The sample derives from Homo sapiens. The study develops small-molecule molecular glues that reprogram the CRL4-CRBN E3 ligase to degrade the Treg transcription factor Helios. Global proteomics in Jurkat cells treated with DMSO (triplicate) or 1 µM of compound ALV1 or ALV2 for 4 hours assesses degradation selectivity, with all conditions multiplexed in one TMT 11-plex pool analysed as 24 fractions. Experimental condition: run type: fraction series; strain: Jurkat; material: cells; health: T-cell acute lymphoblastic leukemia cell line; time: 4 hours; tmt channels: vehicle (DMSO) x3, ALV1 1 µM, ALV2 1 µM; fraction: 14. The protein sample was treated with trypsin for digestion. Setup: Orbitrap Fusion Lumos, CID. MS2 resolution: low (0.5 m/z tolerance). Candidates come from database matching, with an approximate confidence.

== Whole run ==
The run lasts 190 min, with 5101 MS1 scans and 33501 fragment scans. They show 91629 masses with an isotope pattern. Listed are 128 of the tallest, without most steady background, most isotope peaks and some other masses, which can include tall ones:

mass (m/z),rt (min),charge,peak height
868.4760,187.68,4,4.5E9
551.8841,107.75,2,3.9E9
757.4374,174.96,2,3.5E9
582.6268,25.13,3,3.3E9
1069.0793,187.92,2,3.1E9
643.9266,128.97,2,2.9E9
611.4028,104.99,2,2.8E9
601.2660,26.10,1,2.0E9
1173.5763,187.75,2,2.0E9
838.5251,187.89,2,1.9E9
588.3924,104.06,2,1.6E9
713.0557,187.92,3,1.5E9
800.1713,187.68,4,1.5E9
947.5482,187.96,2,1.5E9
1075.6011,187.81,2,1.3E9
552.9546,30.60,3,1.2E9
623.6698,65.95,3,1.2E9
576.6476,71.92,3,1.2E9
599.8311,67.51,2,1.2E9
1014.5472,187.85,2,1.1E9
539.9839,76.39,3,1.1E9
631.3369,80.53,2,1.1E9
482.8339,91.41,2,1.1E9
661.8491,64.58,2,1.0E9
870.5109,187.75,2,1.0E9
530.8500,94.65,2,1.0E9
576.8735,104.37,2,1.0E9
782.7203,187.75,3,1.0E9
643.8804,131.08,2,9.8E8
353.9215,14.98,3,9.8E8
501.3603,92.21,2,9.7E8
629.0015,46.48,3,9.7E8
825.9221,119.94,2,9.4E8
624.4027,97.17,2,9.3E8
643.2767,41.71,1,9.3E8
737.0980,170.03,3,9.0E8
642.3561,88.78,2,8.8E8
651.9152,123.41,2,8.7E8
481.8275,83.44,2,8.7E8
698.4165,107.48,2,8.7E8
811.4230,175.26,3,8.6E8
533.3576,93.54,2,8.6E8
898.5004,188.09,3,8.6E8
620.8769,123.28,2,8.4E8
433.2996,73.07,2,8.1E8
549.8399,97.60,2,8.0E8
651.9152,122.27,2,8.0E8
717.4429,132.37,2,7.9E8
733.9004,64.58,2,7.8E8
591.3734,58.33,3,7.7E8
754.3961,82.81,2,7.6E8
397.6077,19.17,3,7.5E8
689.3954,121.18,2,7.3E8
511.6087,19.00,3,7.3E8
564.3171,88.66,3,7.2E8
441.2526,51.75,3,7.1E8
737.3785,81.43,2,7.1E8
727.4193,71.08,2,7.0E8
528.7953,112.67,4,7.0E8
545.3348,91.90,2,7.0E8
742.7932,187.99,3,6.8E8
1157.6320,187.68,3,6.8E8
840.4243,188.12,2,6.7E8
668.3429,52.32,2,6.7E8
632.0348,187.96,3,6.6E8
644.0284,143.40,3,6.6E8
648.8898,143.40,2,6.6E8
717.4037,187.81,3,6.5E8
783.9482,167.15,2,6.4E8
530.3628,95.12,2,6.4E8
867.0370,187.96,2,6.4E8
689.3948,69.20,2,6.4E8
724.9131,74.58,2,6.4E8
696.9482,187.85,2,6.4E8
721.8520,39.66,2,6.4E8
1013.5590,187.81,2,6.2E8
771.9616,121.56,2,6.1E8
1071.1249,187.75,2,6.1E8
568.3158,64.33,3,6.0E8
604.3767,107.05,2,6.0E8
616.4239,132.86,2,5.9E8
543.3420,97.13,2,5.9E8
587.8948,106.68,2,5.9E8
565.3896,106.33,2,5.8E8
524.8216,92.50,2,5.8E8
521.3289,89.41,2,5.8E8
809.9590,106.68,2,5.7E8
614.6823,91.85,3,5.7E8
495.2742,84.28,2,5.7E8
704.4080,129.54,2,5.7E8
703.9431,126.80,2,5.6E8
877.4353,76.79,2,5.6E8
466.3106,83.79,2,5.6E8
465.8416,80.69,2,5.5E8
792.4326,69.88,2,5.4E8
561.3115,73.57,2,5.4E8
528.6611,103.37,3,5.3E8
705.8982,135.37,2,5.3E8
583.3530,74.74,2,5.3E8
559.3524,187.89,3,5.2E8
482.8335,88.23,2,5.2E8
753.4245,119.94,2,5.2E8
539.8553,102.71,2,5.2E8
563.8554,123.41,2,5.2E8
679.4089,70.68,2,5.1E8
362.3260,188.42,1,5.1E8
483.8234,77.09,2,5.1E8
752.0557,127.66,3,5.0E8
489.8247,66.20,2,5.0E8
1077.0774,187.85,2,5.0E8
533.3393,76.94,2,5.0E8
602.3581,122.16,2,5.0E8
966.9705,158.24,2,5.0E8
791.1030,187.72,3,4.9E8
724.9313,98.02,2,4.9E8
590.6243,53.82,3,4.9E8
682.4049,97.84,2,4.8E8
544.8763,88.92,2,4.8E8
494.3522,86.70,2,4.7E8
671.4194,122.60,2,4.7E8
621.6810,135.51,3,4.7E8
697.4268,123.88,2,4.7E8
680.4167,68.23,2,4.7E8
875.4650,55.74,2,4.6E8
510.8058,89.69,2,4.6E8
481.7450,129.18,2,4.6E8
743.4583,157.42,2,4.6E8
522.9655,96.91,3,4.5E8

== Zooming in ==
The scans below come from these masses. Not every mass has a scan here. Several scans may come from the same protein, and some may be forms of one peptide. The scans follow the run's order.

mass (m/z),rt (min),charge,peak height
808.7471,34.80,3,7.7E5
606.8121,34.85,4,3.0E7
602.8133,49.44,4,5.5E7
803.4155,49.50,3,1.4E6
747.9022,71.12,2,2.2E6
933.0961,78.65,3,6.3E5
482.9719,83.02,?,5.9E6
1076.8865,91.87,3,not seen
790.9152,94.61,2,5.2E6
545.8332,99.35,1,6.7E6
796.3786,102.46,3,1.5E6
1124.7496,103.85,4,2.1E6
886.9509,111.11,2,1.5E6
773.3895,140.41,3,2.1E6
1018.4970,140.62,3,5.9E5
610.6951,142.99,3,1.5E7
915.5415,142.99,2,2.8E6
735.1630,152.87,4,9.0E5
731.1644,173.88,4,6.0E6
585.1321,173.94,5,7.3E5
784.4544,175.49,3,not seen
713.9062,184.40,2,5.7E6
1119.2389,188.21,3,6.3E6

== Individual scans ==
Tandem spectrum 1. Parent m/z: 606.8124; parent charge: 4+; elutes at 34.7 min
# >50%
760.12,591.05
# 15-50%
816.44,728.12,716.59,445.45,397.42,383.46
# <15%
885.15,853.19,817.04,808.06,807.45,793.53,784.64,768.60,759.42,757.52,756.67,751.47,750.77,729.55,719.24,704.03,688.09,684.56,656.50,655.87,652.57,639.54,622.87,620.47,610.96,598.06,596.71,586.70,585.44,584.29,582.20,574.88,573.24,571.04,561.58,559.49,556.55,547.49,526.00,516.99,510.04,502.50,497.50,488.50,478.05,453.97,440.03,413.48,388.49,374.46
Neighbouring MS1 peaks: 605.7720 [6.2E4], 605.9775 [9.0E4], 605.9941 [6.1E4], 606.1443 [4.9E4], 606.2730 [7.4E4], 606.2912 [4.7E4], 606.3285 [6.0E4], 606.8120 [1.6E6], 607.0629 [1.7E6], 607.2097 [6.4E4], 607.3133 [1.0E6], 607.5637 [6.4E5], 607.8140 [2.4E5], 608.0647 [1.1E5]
Peptide candidates:
1. (tmt)-SQGGPHLSGAVGEEIRPSM(ox)NR (almost certain, 99%)
From: GRB2-related adapter protein 2 (GRAP2, O75791)
Fragment annotation: 760.12 [y14 2+] | 397.42 [b6 2+] | 445.45 [b2] | 716.59 [y13 2+] | 768.60 [b14 2+] | 559.49 [b4] | 453.97 [b7 2+] | 497.50 [b8 2+] | 561.58 [b10 2+] | 704.03 [b13 2+] | 620.47 [y5] | 793.53 [b6] | 652.57 [y11 2+] | 688.09 [y12 2+] | 885.15 [y16 2+] | 610.96 [b11 2+] | 656.50 [b5]

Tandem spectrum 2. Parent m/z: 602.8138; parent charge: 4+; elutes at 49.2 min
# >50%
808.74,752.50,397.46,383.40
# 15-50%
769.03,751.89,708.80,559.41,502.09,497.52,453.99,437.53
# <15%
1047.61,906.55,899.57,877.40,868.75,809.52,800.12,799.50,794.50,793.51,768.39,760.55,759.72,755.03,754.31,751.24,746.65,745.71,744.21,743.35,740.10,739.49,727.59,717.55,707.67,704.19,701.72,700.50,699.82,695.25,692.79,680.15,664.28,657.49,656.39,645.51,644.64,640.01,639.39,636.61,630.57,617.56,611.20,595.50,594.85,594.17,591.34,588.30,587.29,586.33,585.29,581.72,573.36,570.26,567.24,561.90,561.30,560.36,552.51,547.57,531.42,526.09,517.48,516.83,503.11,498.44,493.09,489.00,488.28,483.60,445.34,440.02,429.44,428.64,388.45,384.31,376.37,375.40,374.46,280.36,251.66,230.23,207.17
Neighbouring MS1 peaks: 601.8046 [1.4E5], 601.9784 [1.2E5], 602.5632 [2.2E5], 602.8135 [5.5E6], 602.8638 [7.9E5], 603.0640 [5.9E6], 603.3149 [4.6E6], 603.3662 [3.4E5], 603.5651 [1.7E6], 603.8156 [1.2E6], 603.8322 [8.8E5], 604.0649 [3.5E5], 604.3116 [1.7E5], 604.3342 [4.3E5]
Relative to scan 1, this peptide measures about 15.99 Da lighter. Shared peaks include scan 1's b4, b5, b6, b6 2+, b8 2+, b10 2+, b13 2+ and b14 2+. Shifted by that mass, divided by the ion's charge: scan 1's y11 2+ to 644.64, y13 2+ to 708.80, y14 2+ to 751.89, y16 2+ to 877.40.
Peptide candidates:
1. (tmt)-SQGGPHLSGAVGEEIRPSMNR (almost certain, 99%)
From: GRB2-related adapter protein 2 (GRAP2, O75791)
Fragment annotation: 397.46 [b6 2+] | 808.74 [y15 2+] | 708.80 [y13 2+] | 751.89 [y14 2+] | 437.53 [y7 2+] | 559.41 [b4] | 453.99 [b7 2+ or y12 3+] | 497.52 [b8 2+] | 502.09 [b3 or y8 2+] | 704.19 [b13 2+] | 644.64 [y11 2+] | 526.09 [b9 2+] | 877.40 [y16 2+] | 561.30 [b10 2+] | 768.39 [b14 2+] | 560.36 [b4 iso1] | 793.51 [b6] | 656.39 [b5] | 594.85 [y10 2+] | 794.50 [b6 iso1] | 657.49 [b5 iso1]

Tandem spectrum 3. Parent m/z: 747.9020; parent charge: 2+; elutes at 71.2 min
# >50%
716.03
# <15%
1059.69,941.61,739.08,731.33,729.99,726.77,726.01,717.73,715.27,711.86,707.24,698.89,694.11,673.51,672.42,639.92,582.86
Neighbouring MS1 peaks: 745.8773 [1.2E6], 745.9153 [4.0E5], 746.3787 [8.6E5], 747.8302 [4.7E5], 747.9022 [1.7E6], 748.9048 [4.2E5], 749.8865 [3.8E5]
Peptide candidates:
1. (tmt)-NM(ox)QITILTC(cam)R (about even, 60%)
2. anything else (about even, 40%)
From: Proteasome assembly chaperone 1 (PSMG1, O95456), if the peptide is right
Fragment annotation: 739.08 [prec-H2O 2+]

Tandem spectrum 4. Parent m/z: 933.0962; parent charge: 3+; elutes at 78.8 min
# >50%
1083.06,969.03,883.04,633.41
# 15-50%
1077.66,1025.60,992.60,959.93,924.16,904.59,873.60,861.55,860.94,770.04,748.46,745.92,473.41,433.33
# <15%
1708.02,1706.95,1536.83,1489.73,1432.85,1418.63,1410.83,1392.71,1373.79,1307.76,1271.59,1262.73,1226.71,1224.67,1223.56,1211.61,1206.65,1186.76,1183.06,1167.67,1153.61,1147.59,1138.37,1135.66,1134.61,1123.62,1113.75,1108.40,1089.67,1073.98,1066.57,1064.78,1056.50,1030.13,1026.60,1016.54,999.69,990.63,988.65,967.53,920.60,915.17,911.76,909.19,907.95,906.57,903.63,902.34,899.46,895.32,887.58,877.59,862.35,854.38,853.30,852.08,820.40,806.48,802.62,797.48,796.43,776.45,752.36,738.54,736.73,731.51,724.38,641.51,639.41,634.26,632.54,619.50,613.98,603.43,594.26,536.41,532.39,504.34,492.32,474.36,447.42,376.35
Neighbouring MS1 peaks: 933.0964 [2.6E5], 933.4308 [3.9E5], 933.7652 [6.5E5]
Peptide candidates:
1. (tmt)-IEHDGSSGMTMDTESEIDPC(cam)K(tmt) (almost certain, 99%)
From: Zinc finger X-chromosomal protein (ZFX, P17010)
Fragment annotation: 1083.06 [b18 2+] | 633.41 [y3] | 969.03 [b16 2+] | 1025.60 [b17 2+] | 748.46 [y4] | 860.94 [b14 2+] | 861.55 [y5] | 959.93 [b16-H2O 2+] | 745.92 [b12 2+] | 1077.66 [y7] | 904.59 [b15 2+] | 852.08 [b14-H2O 2+] | 724.38 [b4] | 1073.98 [b18-H2O 2+] | 376.35 [y1] | 776.45 [y19 3+] | 731.51 [y4-NH3] | 1307.76 [y9] | 796.43 [b13 2+] | 1206.65 [y8] | 536.41 [y2] | 634.26 [y3 iso1] | 1211.61 [b20 2+] | 990.63 [y6] | 1016.54 [b17-H2O 2+] | 862.35 [y5 iso1]

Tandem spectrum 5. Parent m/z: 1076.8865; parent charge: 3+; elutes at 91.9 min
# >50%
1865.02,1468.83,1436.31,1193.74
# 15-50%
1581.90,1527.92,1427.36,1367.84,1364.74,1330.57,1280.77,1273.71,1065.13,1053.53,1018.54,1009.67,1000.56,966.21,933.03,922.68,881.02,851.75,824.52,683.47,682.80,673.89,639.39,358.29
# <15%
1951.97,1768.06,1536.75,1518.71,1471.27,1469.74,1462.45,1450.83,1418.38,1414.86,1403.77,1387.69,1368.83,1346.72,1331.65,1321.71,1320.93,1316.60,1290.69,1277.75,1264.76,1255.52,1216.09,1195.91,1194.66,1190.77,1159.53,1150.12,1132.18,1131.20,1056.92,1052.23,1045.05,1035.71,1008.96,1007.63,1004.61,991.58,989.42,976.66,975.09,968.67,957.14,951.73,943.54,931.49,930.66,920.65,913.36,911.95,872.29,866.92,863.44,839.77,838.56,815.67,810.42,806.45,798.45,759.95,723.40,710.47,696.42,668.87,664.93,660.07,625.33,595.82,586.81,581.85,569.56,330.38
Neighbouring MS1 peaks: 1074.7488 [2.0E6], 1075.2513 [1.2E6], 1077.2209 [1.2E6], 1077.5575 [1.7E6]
Peptide candidates:
1. (tmt)-QPPGTQQSHSSPGEITSSPQGLDNPALLR (almost certain, 99%)
From: Protein DDI1 homolog 2 (DDI2, Q5TDH0)
Fragment annotation: 1436.31 [y28 2+] | 1193.74 [y11] | 1865.02 [y18] | 1468.83 [y14] | 683.47 [y6] | 1273.71 [b23 2+] | 1367.84 [y13] | 881.02 [b15 2+] | 1009.67 [b18-H2O 2+] | 824.52 [b14 2+] | 1280.77 [y12] | 1364.74 [b11] | 933.03 [y18 2+] | 1581.90 [y15] | 966.21 [b17-H2O 2+] | 1018.54 [b18 2+] | 358.29 [b1] | 639.39 [b10 2+] | 682.80 [b11 2+] | 1427.36 [y28-H2O 2+] | 1053.53 [b8] | 922.68 [b16-H2O 2+] | 1527.92 [b28 2+] | 1190.77 [b9] | 1264.76 [b23-H2O 2+] | 931.49 [b16 2+] | 569.56 [y5] | 1951.97 [y19] | 798.45 [y7] | 968.67 [y9] | 1216.09 [b22 2+] | 1194.66 [y11 iso1] | 595.82 [b9 2+] | 1277.75 [b10] | 1469.74 [y14 iso1] | 1131.20 [b20 2+] | 838.56 [b6] | 1159.53 [b21 2+] | 1471.27 [b27 2+] | 1346.72 [b11-H2O] | 1414.86 [b26 2+] | 710.47 [b5] | 1387.69 [y27 2+] | 1768.06 [y17] | 330.38 [a1] | 759.95 [b13 2+] | 1518.71 [b13] | 975.09 [b17 2+] | 1368.83 [y13 iso1] | 976.66 [y19 2+] | 1450.83 [y14-H2O]

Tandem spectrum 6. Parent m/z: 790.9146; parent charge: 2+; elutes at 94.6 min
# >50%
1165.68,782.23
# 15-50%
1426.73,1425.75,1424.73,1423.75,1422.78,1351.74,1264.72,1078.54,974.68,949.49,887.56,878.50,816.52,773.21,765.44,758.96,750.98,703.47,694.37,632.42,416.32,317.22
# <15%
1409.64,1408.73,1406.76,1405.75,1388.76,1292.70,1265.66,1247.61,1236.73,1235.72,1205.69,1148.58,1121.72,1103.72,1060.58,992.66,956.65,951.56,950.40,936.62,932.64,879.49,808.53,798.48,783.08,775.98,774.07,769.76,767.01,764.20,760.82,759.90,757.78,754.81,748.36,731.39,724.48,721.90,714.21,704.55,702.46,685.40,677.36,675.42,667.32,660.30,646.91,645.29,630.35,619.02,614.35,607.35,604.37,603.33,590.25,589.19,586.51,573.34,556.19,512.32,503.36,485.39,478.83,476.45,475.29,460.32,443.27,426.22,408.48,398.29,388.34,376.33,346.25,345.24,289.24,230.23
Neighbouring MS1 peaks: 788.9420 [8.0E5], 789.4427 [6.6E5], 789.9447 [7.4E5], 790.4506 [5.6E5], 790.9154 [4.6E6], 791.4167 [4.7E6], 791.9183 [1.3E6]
Peptide candidates:
1. (tmt)-SVSEALASFNGNR (almost certain, 99%)
From: LIX1-like protein (LIX1L, Q8IVB5)
Fragment annotation: 782.23 [prec-H2O 2+] | 1165.68 [y11] | 703.47 [b5] | 949.49 [y9] | 632.42 [b4] | 887.56 [b7] | 816.52 [b6] | 765.44 [y7] | 1264.72 [y12] | 878.50 [y8] | 694.37 [y6] | 974.68 [b8] | 1078.54 [y10] | 317.22 [b1] | 416.32 [b2] | 503.36 [b3] | 1235.72 [b10] | 1406.76 [b12] | 1103.72 [b9-H2O] | 1236.73 [b10 iso1] | 879.49 [y8 iso1] | 607.35 [y5] | 604.37 [a4] | 956.65 [b8-H2O] | 443.27 [y4-NH3] | 614.35 [b4-H2O] | 675.42 [a5] | 388.34 [a2] | 1292.70 [b11] | 748.36 [y7-NH3] | 460.32 [y4] | 346.25 [y3] | 950.40 [y9 iso1] | 1060.58 [y10-H2O] | 677.36 [y6-NH3] | 1265.66 [y12 iso1] | 1148.58 [y11-NH3] | 398.29 [b2-H2O] | 685.40 [b5-H2O] | 1121.72 [b9] | 590.25 [y5-NH3] | 1388.76 [b12-H2O] | 485.39 [b3-H2O] | 1247.61 [y12-NH3] | 798.48 [b6-H2O] | 704.55 [b5 iso1]

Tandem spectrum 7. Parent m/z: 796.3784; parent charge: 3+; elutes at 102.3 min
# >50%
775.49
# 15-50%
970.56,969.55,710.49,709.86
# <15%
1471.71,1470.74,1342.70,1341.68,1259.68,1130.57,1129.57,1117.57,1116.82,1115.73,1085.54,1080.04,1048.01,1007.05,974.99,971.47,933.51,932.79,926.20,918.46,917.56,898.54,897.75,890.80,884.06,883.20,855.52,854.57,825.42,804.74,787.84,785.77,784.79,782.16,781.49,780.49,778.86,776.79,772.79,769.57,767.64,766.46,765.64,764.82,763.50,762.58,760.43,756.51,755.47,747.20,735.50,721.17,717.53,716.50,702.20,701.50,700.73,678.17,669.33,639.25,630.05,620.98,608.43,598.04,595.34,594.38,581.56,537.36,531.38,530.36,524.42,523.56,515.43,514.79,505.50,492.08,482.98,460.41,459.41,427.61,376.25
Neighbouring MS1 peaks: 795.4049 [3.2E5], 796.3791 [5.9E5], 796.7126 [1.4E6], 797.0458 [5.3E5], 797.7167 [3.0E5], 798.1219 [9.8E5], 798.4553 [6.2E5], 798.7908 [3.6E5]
Peptide candidates:
1. (tmt)-SGYAFVDC(cam)PDEHWAM(ox)K(tmt) (almost certain, 99%)
From: Insulin-like growth factor 2 mRNA-binding protein 1 (IGF2BP1, Q9NZI8)
Fragment annotation: 969.55 [b7] | 970.56 [b7 iso1] | 709.86 [y9 2+] | 780.49 [y4] | 804.74 [b12 2+] | 594.38 [y3] | 897.75 [b13 2+] | 459.41 [y5 2+] | 781.49 [y4 iso1] | 630.05 [y8 2+] | 1341.68 [b10] | 1129.57 [b8] | 1470.74 [b11] | 376.25 [y1] | 854.57 [b6] | 595.34 [y3 iso1] | 917.56 [y5] | 755.47 [b5] | 855.52 [b6 iso1] | 608.43 [b4] | 918.46 [y5 iso1]

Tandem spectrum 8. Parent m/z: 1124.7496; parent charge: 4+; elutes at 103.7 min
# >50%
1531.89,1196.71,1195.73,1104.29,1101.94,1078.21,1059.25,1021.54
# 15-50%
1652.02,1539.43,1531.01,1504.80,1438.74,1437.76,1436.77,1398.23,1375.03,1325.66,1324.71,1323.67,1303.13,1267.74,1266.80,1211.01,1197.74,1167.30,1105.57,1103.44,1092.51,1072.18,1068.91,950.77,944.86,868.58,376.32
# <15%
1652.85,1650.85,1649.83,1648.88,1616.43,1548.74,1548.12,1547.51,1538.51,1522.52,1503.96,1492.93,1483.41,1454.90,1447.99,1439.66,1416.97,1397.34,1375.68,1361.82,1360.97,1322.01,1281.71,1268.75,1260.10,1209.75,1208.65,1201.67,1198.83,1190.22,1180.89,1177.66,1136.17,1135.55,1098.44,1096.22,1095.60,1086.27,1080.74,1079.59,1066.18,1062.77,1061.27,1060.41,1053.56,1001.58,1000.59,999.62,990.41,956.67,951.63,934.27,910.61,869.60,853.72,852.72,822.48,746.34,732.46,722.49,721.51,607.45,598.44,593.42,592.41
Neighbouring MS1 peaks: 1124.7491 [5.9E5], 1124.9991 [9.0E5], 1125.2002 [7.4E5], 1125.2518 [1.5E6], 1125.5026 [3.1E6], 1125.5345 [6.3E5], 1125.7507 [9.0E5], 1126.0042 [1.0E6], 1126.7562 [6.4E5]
Peptide candidates:
1. (tmt)-EFTSQQEEDLPDQC(cam)C(cam)GSHGNEDNVSHAPVMFETDK(tmt) (almost certain, 98%)
From: BLOC-2 complex member HPS5 (HPS5, Q9UPZ3)
Fragment annotation: 1195.73 [y8] | 1437.76 [b10 iso1] | 1323.67 [b9] | 1436.77 [b10] | 1324.71 [b9 iso1] | 1531.01 [y25 2+] | 868.58 [y5] | 1266.80 [y9] | 376.32 [y1] | 1649.83 [b12 iso1] | 999.62 [y6] | 1397.34 [b22 2+] | 1648.88 [b12] | 1098.44 [y7] | 1503.96 [b24 2+] | 1000.59 [y6 iso1] | 721.51 [y4] | 822.48 [b5] | 852.72 [y13 2+] | 1079.59 [b7] | 869.60 [y5 iso1] | 592.41 [y3] | 1177.66 [y8-H2O] | 1208.65 [b8] | 1547.51 [b25 2+] | 607.45 [b3] | 598.44 [y8 2+] | 722.49 [y4 iso1] | 1360.97 [y22 2+]

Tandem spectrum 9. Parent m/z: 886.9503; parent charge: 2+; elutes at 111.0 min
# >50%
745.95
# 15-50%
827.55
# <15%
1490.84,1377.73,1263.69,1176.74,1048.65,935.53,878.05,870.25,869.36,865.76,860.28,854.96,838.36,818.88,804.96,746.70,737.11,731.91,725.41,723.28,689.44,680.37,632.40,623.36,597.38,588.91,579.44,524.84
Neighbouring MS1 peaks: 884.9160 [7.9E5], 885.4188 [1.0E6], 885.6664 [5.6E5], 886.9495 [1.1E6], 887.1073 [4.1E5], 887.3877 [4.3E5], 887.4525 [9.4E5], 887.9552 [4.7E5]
Peptide candidates:
1. (tmt)-LM(ox)TTNEIQSNIYT (almost certain, 99%)
From: Proteasome assembly chaperone 1 (PSMG1, O95456)
Fragment annotation: 827.55 [b12 2+] | 1048.65 [b7] | 878.05 [prec-H2O 2+] | 1176.74 [b8] | 1490.84 [b11] | 935.53 [b6] | 1377.73 [b10] | 725.41 [y6] | 1263.69 [b9] | 597.38 [y5]

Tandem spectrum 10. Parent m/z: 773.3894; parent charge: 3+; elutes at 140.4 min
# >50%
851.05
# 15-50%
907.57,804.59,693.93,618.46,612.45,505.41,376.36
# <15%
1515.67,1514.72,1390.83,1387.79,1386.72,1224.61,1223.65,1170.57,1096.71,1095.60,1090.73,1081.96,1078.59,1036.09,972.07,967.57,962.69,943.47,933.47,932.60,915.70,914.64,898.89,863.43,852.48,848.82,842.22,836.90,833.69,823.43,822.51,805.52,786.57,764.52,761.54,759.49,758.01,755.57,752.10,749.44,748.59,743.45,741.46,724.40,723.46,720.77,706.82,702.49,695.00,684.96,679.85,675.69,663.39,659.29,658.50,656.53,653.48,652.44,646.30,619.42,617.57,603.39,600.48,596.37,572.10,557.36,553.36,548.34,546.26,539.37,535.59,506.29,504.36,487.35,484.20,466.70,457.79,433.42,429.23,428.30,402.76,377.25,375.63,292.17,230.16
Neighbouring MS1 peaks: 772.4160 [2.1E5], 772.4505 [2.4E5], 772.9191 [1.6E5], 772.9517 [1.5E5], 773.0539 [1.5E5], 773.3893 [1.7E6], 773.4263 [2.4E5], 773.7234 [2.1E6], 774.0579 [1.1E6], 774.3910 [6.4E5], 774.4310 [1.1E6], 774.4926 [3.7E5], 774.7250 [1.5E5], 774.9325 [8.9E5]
Peptide candidates:
1. (tmt)-C(cam)YVAEDQQYQWLEK(tmt) (almost certain, 99%)
From: Proteasome assembly chaperone 1 (PSMG1, O95456)
Fragment annotation: 851.05 [b11 2+] | 505.41 [y2] | 907.57 [b12 2+] | 618.46 [y3] | 693.93 [b9 2+] | 804.59 [y4] | 376.36 [y1] | 612.45 [y7 2+ or b8 2+] | 972.07 [b13 2+] | 852.48 [b5] | 1095.60 [b7 or y6] | 932.60 [y5] | 1223.65 [b8 or y7] | 758.01 [b10 2+] | 652.44 [b3] | 1514.72 [b10] | 1386.72 [b9] | 723.46 [b4] | 487.35 [y2-H2O] | 600.48 [y3-H2O] | 967.57 [b6] | 684.96 [b9-H2O 2+] | 786.57 [y4-H2O] | 1387.79 [b9 iso1] | 805.52 [y4 iso1] | 1515.67 [b10 iso1] | 724.40 [b4 iso1] | 619.42 [y3 iso1] | 933.47 [y5 iso1] | 506.29 [y2 iso1] | 377.25 [y1 iso1] | 653.48 [b3 iso1]

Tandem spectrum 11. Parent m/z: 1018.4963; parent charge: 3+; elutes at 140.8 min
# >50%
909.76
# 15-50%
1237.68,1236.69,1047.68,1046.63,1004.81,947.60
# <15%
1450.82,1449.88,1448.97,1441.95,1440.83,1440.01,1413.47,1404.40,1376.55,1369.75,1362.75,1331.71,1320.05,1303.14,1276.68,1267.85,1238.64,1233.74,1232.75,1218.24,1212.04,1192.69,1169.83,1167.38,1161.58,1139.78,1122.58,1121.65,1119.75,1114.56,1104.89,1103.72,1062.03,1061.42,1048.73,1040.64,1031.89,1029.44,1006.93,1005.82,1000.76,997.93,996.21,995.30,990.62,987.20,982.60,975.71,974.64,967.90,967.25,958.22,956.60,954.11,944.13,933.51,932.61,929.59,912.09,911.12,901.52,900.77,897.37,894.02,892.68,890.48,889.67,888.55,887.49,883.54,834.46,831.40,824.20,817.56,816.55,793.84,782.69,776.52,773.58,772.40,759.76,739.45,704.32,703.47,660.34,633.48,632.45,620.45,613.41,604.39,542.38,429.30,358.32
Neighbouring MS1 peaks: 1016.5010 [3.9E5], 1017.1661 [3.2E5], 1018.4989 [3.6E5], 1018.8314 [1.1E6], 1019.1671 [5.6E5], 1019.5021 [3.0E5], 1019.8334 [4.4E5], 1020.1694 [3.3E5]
Against scan 6, this peptide measures about 1472.65 Da heavier. The peaks in common include scan 6's b4, b6, b7 and b8.
Peptide candidates:
1. (tmt)-SVSEALASFN(deam)GNREEADNPNTGIGAFR (highly likely, 95%)
From: LIX1-like protein (LIX1L, Q8IVB5)
Fragment annotation: 909.76 [y17 2+] | 1046.63 [y10] | 1236.69 [b10] | 1004.81 [b17 2+] | 1047.68 [y10 iso1] | 1237.68 [b10 iso1] | 887.49 [b7] | 816.55 [b6] | 967.25 [y18 2+] | 1232.75 [y12] | 932.61 [y9] | 1103.72 [b9-H2O] | 632.45 [b4] | 974.64 [b8] | 888.55 [b7 iso1] | 1119.75 [y21 2+] | 933.51 [y9 iso1] | 956.60 [b8-H2O] | 620.45 [y6] | 1040.64 [y19 2+] | 817.56 [b6 iso1] | 975.71 [b8 iso1] | 1104.89 [b9-H2O iso1] | 1233.74 [y12 iso1]

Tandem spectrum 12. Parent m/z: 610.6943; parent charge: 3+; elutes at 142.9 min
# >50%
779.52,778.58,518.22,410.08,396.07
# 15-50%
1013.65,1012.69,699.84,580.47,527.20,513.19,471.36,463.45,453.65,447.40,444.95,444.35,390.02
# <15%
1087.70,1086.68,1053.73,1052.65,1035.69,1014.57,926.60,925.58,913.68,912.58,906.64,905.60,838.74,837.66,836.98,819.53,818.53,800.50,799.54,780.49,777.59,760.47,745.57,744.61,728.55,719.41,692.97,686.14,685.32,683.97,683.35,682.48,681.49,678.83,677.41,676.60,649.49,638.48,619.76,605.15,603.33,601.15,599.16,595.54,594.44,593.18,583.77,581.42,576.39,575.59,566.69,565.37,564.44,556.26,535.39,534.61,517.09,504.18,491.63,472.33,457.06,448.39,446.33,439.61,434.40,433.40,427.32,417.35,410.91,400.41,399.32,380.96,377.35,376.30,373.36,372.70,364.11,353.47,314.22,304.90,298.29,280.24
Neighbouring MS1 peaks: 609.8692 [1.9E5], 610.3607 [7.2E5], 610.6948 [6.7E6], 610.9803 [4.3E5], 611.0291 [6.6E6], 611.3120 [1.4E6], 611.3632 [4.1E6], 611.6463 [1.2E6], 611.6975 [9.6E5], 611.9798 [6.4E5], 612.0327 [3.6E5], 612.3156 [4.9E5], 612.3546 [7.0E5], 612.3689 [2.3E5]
Peptide candidates:
1. (tmt)-GIAHPISFPSFAK(tmt) (almost certain, 99%)
From: E3 SUMO-protein ligase ZNF451 (ZNF451, Q9Y4E5)
Fragment annotation: 778.58 [y5] | 410.08 [b6 2+] | 453.65 [b7 2+] | 580.47 [a4] | 390.02 [y5 2+] | 444.35 [b7-H2O 2+] | 527.20 [b8 2+] | 471.36 [b3] | 1012.69 [y7] | 463.45 [y6 2+] | 447.40 [y2] | 681.49 [y4] | 376.30 [y1] | 304.90 [b4 2+] | 594.44 [y3] | 576.39 [y3-H2O] | 575.59 [b9 2+] | 605.15 [prec-H2O 3+] | 925.58 [y6] | 682.48 [y4 iso1] | 400.41 [b2] | 472.33 [b3 iso1] | 1052.65 [b8] | 448.39 [y2 iso1] | 818.53 [b6] | 905.60 [b7] | 377.35 [y1 iso1] | 906.64 [b7 iso1]

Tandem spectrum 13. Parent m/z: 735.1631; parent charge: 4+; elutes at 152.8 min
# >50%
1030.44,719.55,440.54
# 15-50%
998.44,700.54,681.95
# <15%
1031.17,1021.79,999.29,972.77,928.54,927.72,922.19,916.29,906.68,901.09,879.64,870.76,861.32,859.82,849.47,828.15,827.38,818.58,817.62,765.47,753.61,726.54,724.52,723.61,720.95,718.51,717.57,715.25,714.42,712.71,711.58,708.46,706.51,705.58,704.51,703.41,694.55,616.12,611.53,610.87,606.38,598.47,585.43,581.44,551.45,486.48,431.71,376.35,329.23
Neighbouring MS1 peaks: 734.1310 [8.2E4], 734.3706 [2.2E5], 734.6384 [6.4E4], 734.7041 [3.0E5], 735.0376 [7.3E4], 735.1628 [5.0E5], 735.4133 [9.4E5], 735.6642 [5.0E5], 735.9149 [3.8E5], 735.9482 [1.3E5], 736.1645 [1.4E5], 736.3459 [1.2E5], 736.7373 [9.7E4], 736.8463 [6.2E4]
Peptide candidates:
1. (tmt)-QQVFIM(ox)AATNRPDIIDPAILRPGR (highly likely, 90%)
From: Nuclear valosin-containing protein-like (NVL, O15381)
Fragment annotation: 440.54 [y8 2+] | 1030.44 [b16 2+] | 859.82 [b13 2+] | 610.87 [y11 2+] | 715.25 [b4-NH3] | 827.38 [b5-H2O] | 694.55 [y6-NH3] | 329.23 [y3] | 585.43 [b3]

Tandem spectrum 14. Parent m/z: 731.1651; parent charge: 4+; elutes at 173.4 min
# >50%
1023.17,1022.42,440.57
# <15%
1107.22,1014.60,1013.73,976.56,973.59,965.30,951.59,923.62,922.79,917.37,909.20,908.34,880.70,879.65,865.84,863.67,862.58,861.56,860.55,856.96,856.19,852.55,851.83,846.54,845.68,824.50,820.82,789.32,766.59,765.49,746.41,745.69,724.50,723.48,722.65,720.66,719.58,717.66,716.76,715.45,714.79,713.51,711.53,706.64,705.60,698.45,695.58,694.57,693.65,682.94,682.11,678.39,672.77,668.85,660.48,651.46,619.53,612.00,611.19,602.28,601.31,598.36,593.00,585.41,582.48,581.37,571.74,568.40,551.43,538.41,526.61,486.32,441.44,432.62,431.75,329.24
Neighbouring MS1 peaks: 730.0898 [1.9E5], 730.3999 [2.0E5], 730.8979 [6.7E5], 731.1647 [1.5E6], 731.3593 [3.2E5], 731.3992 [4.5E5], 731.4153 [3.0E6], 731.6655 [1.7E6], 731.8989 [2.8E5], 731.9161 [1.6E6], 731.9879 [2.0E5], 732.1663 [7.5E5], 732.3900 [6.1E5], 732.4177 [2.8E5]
Relative to scan 13, the neutral mass is about 15.99 Da lighter. Recurring here: scan 13's b3, y3 and y8 2+. Moved by the same mass, divided by the ion's charge: scan 13's b16 2+ to 1022.42.
Peptide candidates:
1. (tmt)-QQVFIMAATNRPDIIDPAILRPGR (almost certain, 99%)
From: Nuclear valosin-containing protein-like (NVL, O15381)
Fragment annotation: 440.57 [y8 2+] | 1022.42 [b16 2+] | 715.45 [b4-NH3] | 861.56 [y8-H2O] | 585.41 [b3] | 329.24 [y3] | 581.37 [y5-NH3] | 582.48 [y5-NH3 iso1]

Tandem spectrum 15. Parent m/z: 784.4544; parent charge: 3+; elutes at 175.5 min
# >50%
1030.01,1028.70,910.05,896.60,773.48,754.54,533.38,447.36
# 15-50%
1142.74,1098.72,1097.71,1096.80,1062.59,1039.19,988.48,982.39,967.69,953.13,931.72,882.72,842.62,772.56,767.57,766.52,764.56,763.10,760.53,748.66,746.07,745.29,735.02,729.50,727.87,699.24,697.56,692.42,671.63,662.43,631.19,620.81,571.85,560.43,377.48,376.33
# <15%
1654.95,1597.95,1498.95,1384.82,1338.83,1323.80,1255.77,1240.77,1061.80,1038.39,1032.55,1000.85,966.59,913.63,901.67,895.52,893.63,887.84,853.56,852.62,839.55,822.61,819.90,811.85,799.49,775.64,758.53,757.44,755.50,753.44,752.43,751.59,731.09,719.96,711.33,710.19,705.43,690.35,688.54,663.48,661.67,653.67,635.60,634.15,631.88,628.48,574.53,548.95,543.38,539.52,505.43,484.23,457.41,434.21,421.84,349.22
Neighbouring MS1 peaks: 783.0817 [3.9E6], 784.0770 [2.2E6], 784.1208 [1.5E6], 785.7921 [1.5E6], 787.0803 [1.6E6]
Peptide candidates:
1. (tmt)-FGVPVIADGGIQ(deam)NVGHIAK(tmt) (highly likely, 95%)
From: Inosine-5'-monophosphate dehydrogenase 2 (IMPDH2, P12268)
Fragment annotation: 754.54 [y5] | 910.05 [y16 2+] | 447.36 [y2] | 896.60 [b16 2+] | 533.38 [b3] | 1028.70 [b8] | 953.13 [b17 2+] | 560.43 [y3] | 662.43 [y11 2+] | 729.50 [b5] | 988.48 [b18 2+ or y18 2+] | 1096.80 [y8] | 376.33 [y1] | 697.56 [y4] | 842.62 [b6] | 1142.74 [b10] | 1097.71 [y8 iso1] | 571.85 [b10 2+] | 967.69 [y7] | 913.63 [b7] | 505.43 [a3] | 1597.95 [b14] | 1323.80 [y11] | 799.49 [b14 2+] | 853.56 [y6] | 628.48 [b11 2+] | 719.96 [y12 2+] | 1255.77 [b11] | 1384.82 [b12] | 1654.95 [b15] | 548.95 [y8 2+] | 349.22 [a1 or y4 2+] | 543.38 [b9 2+ or y3-NH3] | 1498.95 [b13]

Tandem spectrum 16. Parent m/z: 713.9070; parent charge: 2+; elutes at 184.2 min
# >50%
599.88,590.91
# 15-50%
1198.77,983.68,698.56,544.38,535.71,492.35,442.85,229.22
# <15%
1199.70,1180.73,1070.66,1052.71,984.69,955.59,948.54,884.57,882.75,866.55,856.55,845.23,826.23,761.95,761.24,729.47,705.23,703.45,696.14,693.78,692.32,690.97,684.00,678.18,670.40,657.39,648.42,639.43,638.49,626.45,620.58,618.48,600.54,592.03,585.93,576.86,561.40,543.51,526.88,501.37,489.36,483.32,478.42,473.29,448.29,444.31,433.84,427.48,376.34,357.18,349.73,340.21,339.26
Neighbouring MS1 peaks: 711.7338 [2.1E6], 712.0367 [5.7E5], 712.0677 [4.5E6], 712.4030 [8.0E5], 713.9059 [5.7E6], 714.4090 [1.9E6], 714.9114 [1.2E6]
Peptide candidates:
1. (tmt)-AFIHWVSQPL (almost certain, 99%)
From: Glutamine--tRNA ligase (QARS1, P47897)
Fragment annotation: 590.91 [b8-H2O 2+] | 599.88 [b8 2+] | 1198.77 [b8] | 492.35 [b6 2+] | 983.68 [b6] | 442.85 [b5 2+] | 698.56 [b4] | 544.38 [b3-NH3] | 229.22 [y2] | 705.23 [prec-H2O 2+] | 1180.73 [b8-H2O] | 526.88 [b7-H2O 2+] | 884.57 [b5] | 1070.66 [b7] | 648.42 [b9 2+] | 561.40 [b3] | 339.26 [y3-H2O] | 1052.71 [b7-H2O] | 729.47 [y6] | 984.69 [b6 iso1] | 1199.70 [b8 iso1] | 444.31 [y4]

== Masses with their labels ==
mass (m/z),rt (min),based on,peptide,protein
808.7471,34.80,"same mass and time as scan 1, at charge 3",(tmt)-SQGGPHLSGAVGEEIRPSM(ox)NR,GRAP2
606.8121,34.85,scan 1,(tmt)-SQGGPHLSGAVGEEIRPSM(ox)NR,GRAP2
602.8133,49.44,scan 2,(tmt)-SQGGPHLSGAVGEEIRPSMNR,GRAP2
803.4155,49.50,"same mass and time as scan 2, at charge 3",(tmt)-SQGGPHLSGAVGEEIRPSMNR,GRAP2
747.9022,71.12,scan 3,(tmt)-NM(ox)QITILTC(cam)R (uncertain),"PSMG1, if the peptide is right"
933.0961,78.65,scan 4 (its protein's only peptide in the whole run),(tmt)-IEHDGSSGMTMDTESEIDPC(cam)K(tmt),ZFX (rests on one peptide)
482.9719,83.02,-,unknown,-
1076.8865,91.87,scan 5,(tmt)-QPPGTQQSHSSPGEITSSPQGLDNPALLR,DDI2
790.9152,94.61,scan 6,(tmt)-SVSEALASFNGNR,LIX1L
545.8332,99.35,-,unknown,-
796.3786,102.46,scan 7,(tmt)-SGYAFVDC(cam)PDEHWAM(ox)K(tmt),IGF2BP1
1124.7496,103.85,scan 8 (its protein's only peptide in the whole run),(tmt)-EFTSQQEEDLPDQC(cam)C(cam)GSHGNEDNVSHAPVMFETDK(tmt),HPS5 (rests on one peptide)
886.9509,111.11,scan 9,(tmt)-LM(ox)TTNEIQSNIYT,PSMG1
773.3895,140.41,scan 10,(tmt)-C(cam)YVAEDQQYQWLEK(tmt),PSMG1
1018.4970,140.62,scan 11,(tmt)-SVSEALASFN(deam)GNREEADNPNTGIGAFR,LIX1L
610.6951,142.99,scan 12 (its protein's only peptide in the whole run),(tmt)-GIAHPISFPSFAK(tmt),ZNF451 (rests on one peptide)
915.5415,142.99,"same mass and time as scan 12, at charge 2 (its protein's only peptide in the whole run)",(tmt)-GIAHPISFPSFAK(tmt),ZNF451 (rests on one peptide)
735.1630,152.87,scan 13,(tmt)-QQVFIM(ox)AATNRPDIIDPAILRPGR,NVL
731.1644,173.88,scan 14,(tmt)-QQVFIMAATNRPDIIDPAILRPGR,NVL
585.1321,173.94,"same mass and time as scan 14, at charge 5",(tmt)-QQVFIMAATNRPDIIDPAILRPGR,NVL
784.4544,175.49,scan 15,(tmt)-FGVPVIADGGIQ(deam)NVGHIAK(tmt),IMPDH2
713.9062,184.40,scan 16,(tmt)-AFIHWVSQPL,QARS1
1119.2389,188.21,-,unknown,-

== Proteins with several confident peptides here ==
- Scans 6 and 11: 2 peptides of LIX1-like protein (LIX1L, Q8IVB5). These scans cover residues 190-216 of its 337 residues.
- Scans 9 and 10: 2 peptides of Proteasome assembly chaperone 1 (PSMG1, O95456). These scans cover residues 139-152 and 276-288 of its 288 residues. Scan 3 may belong here too.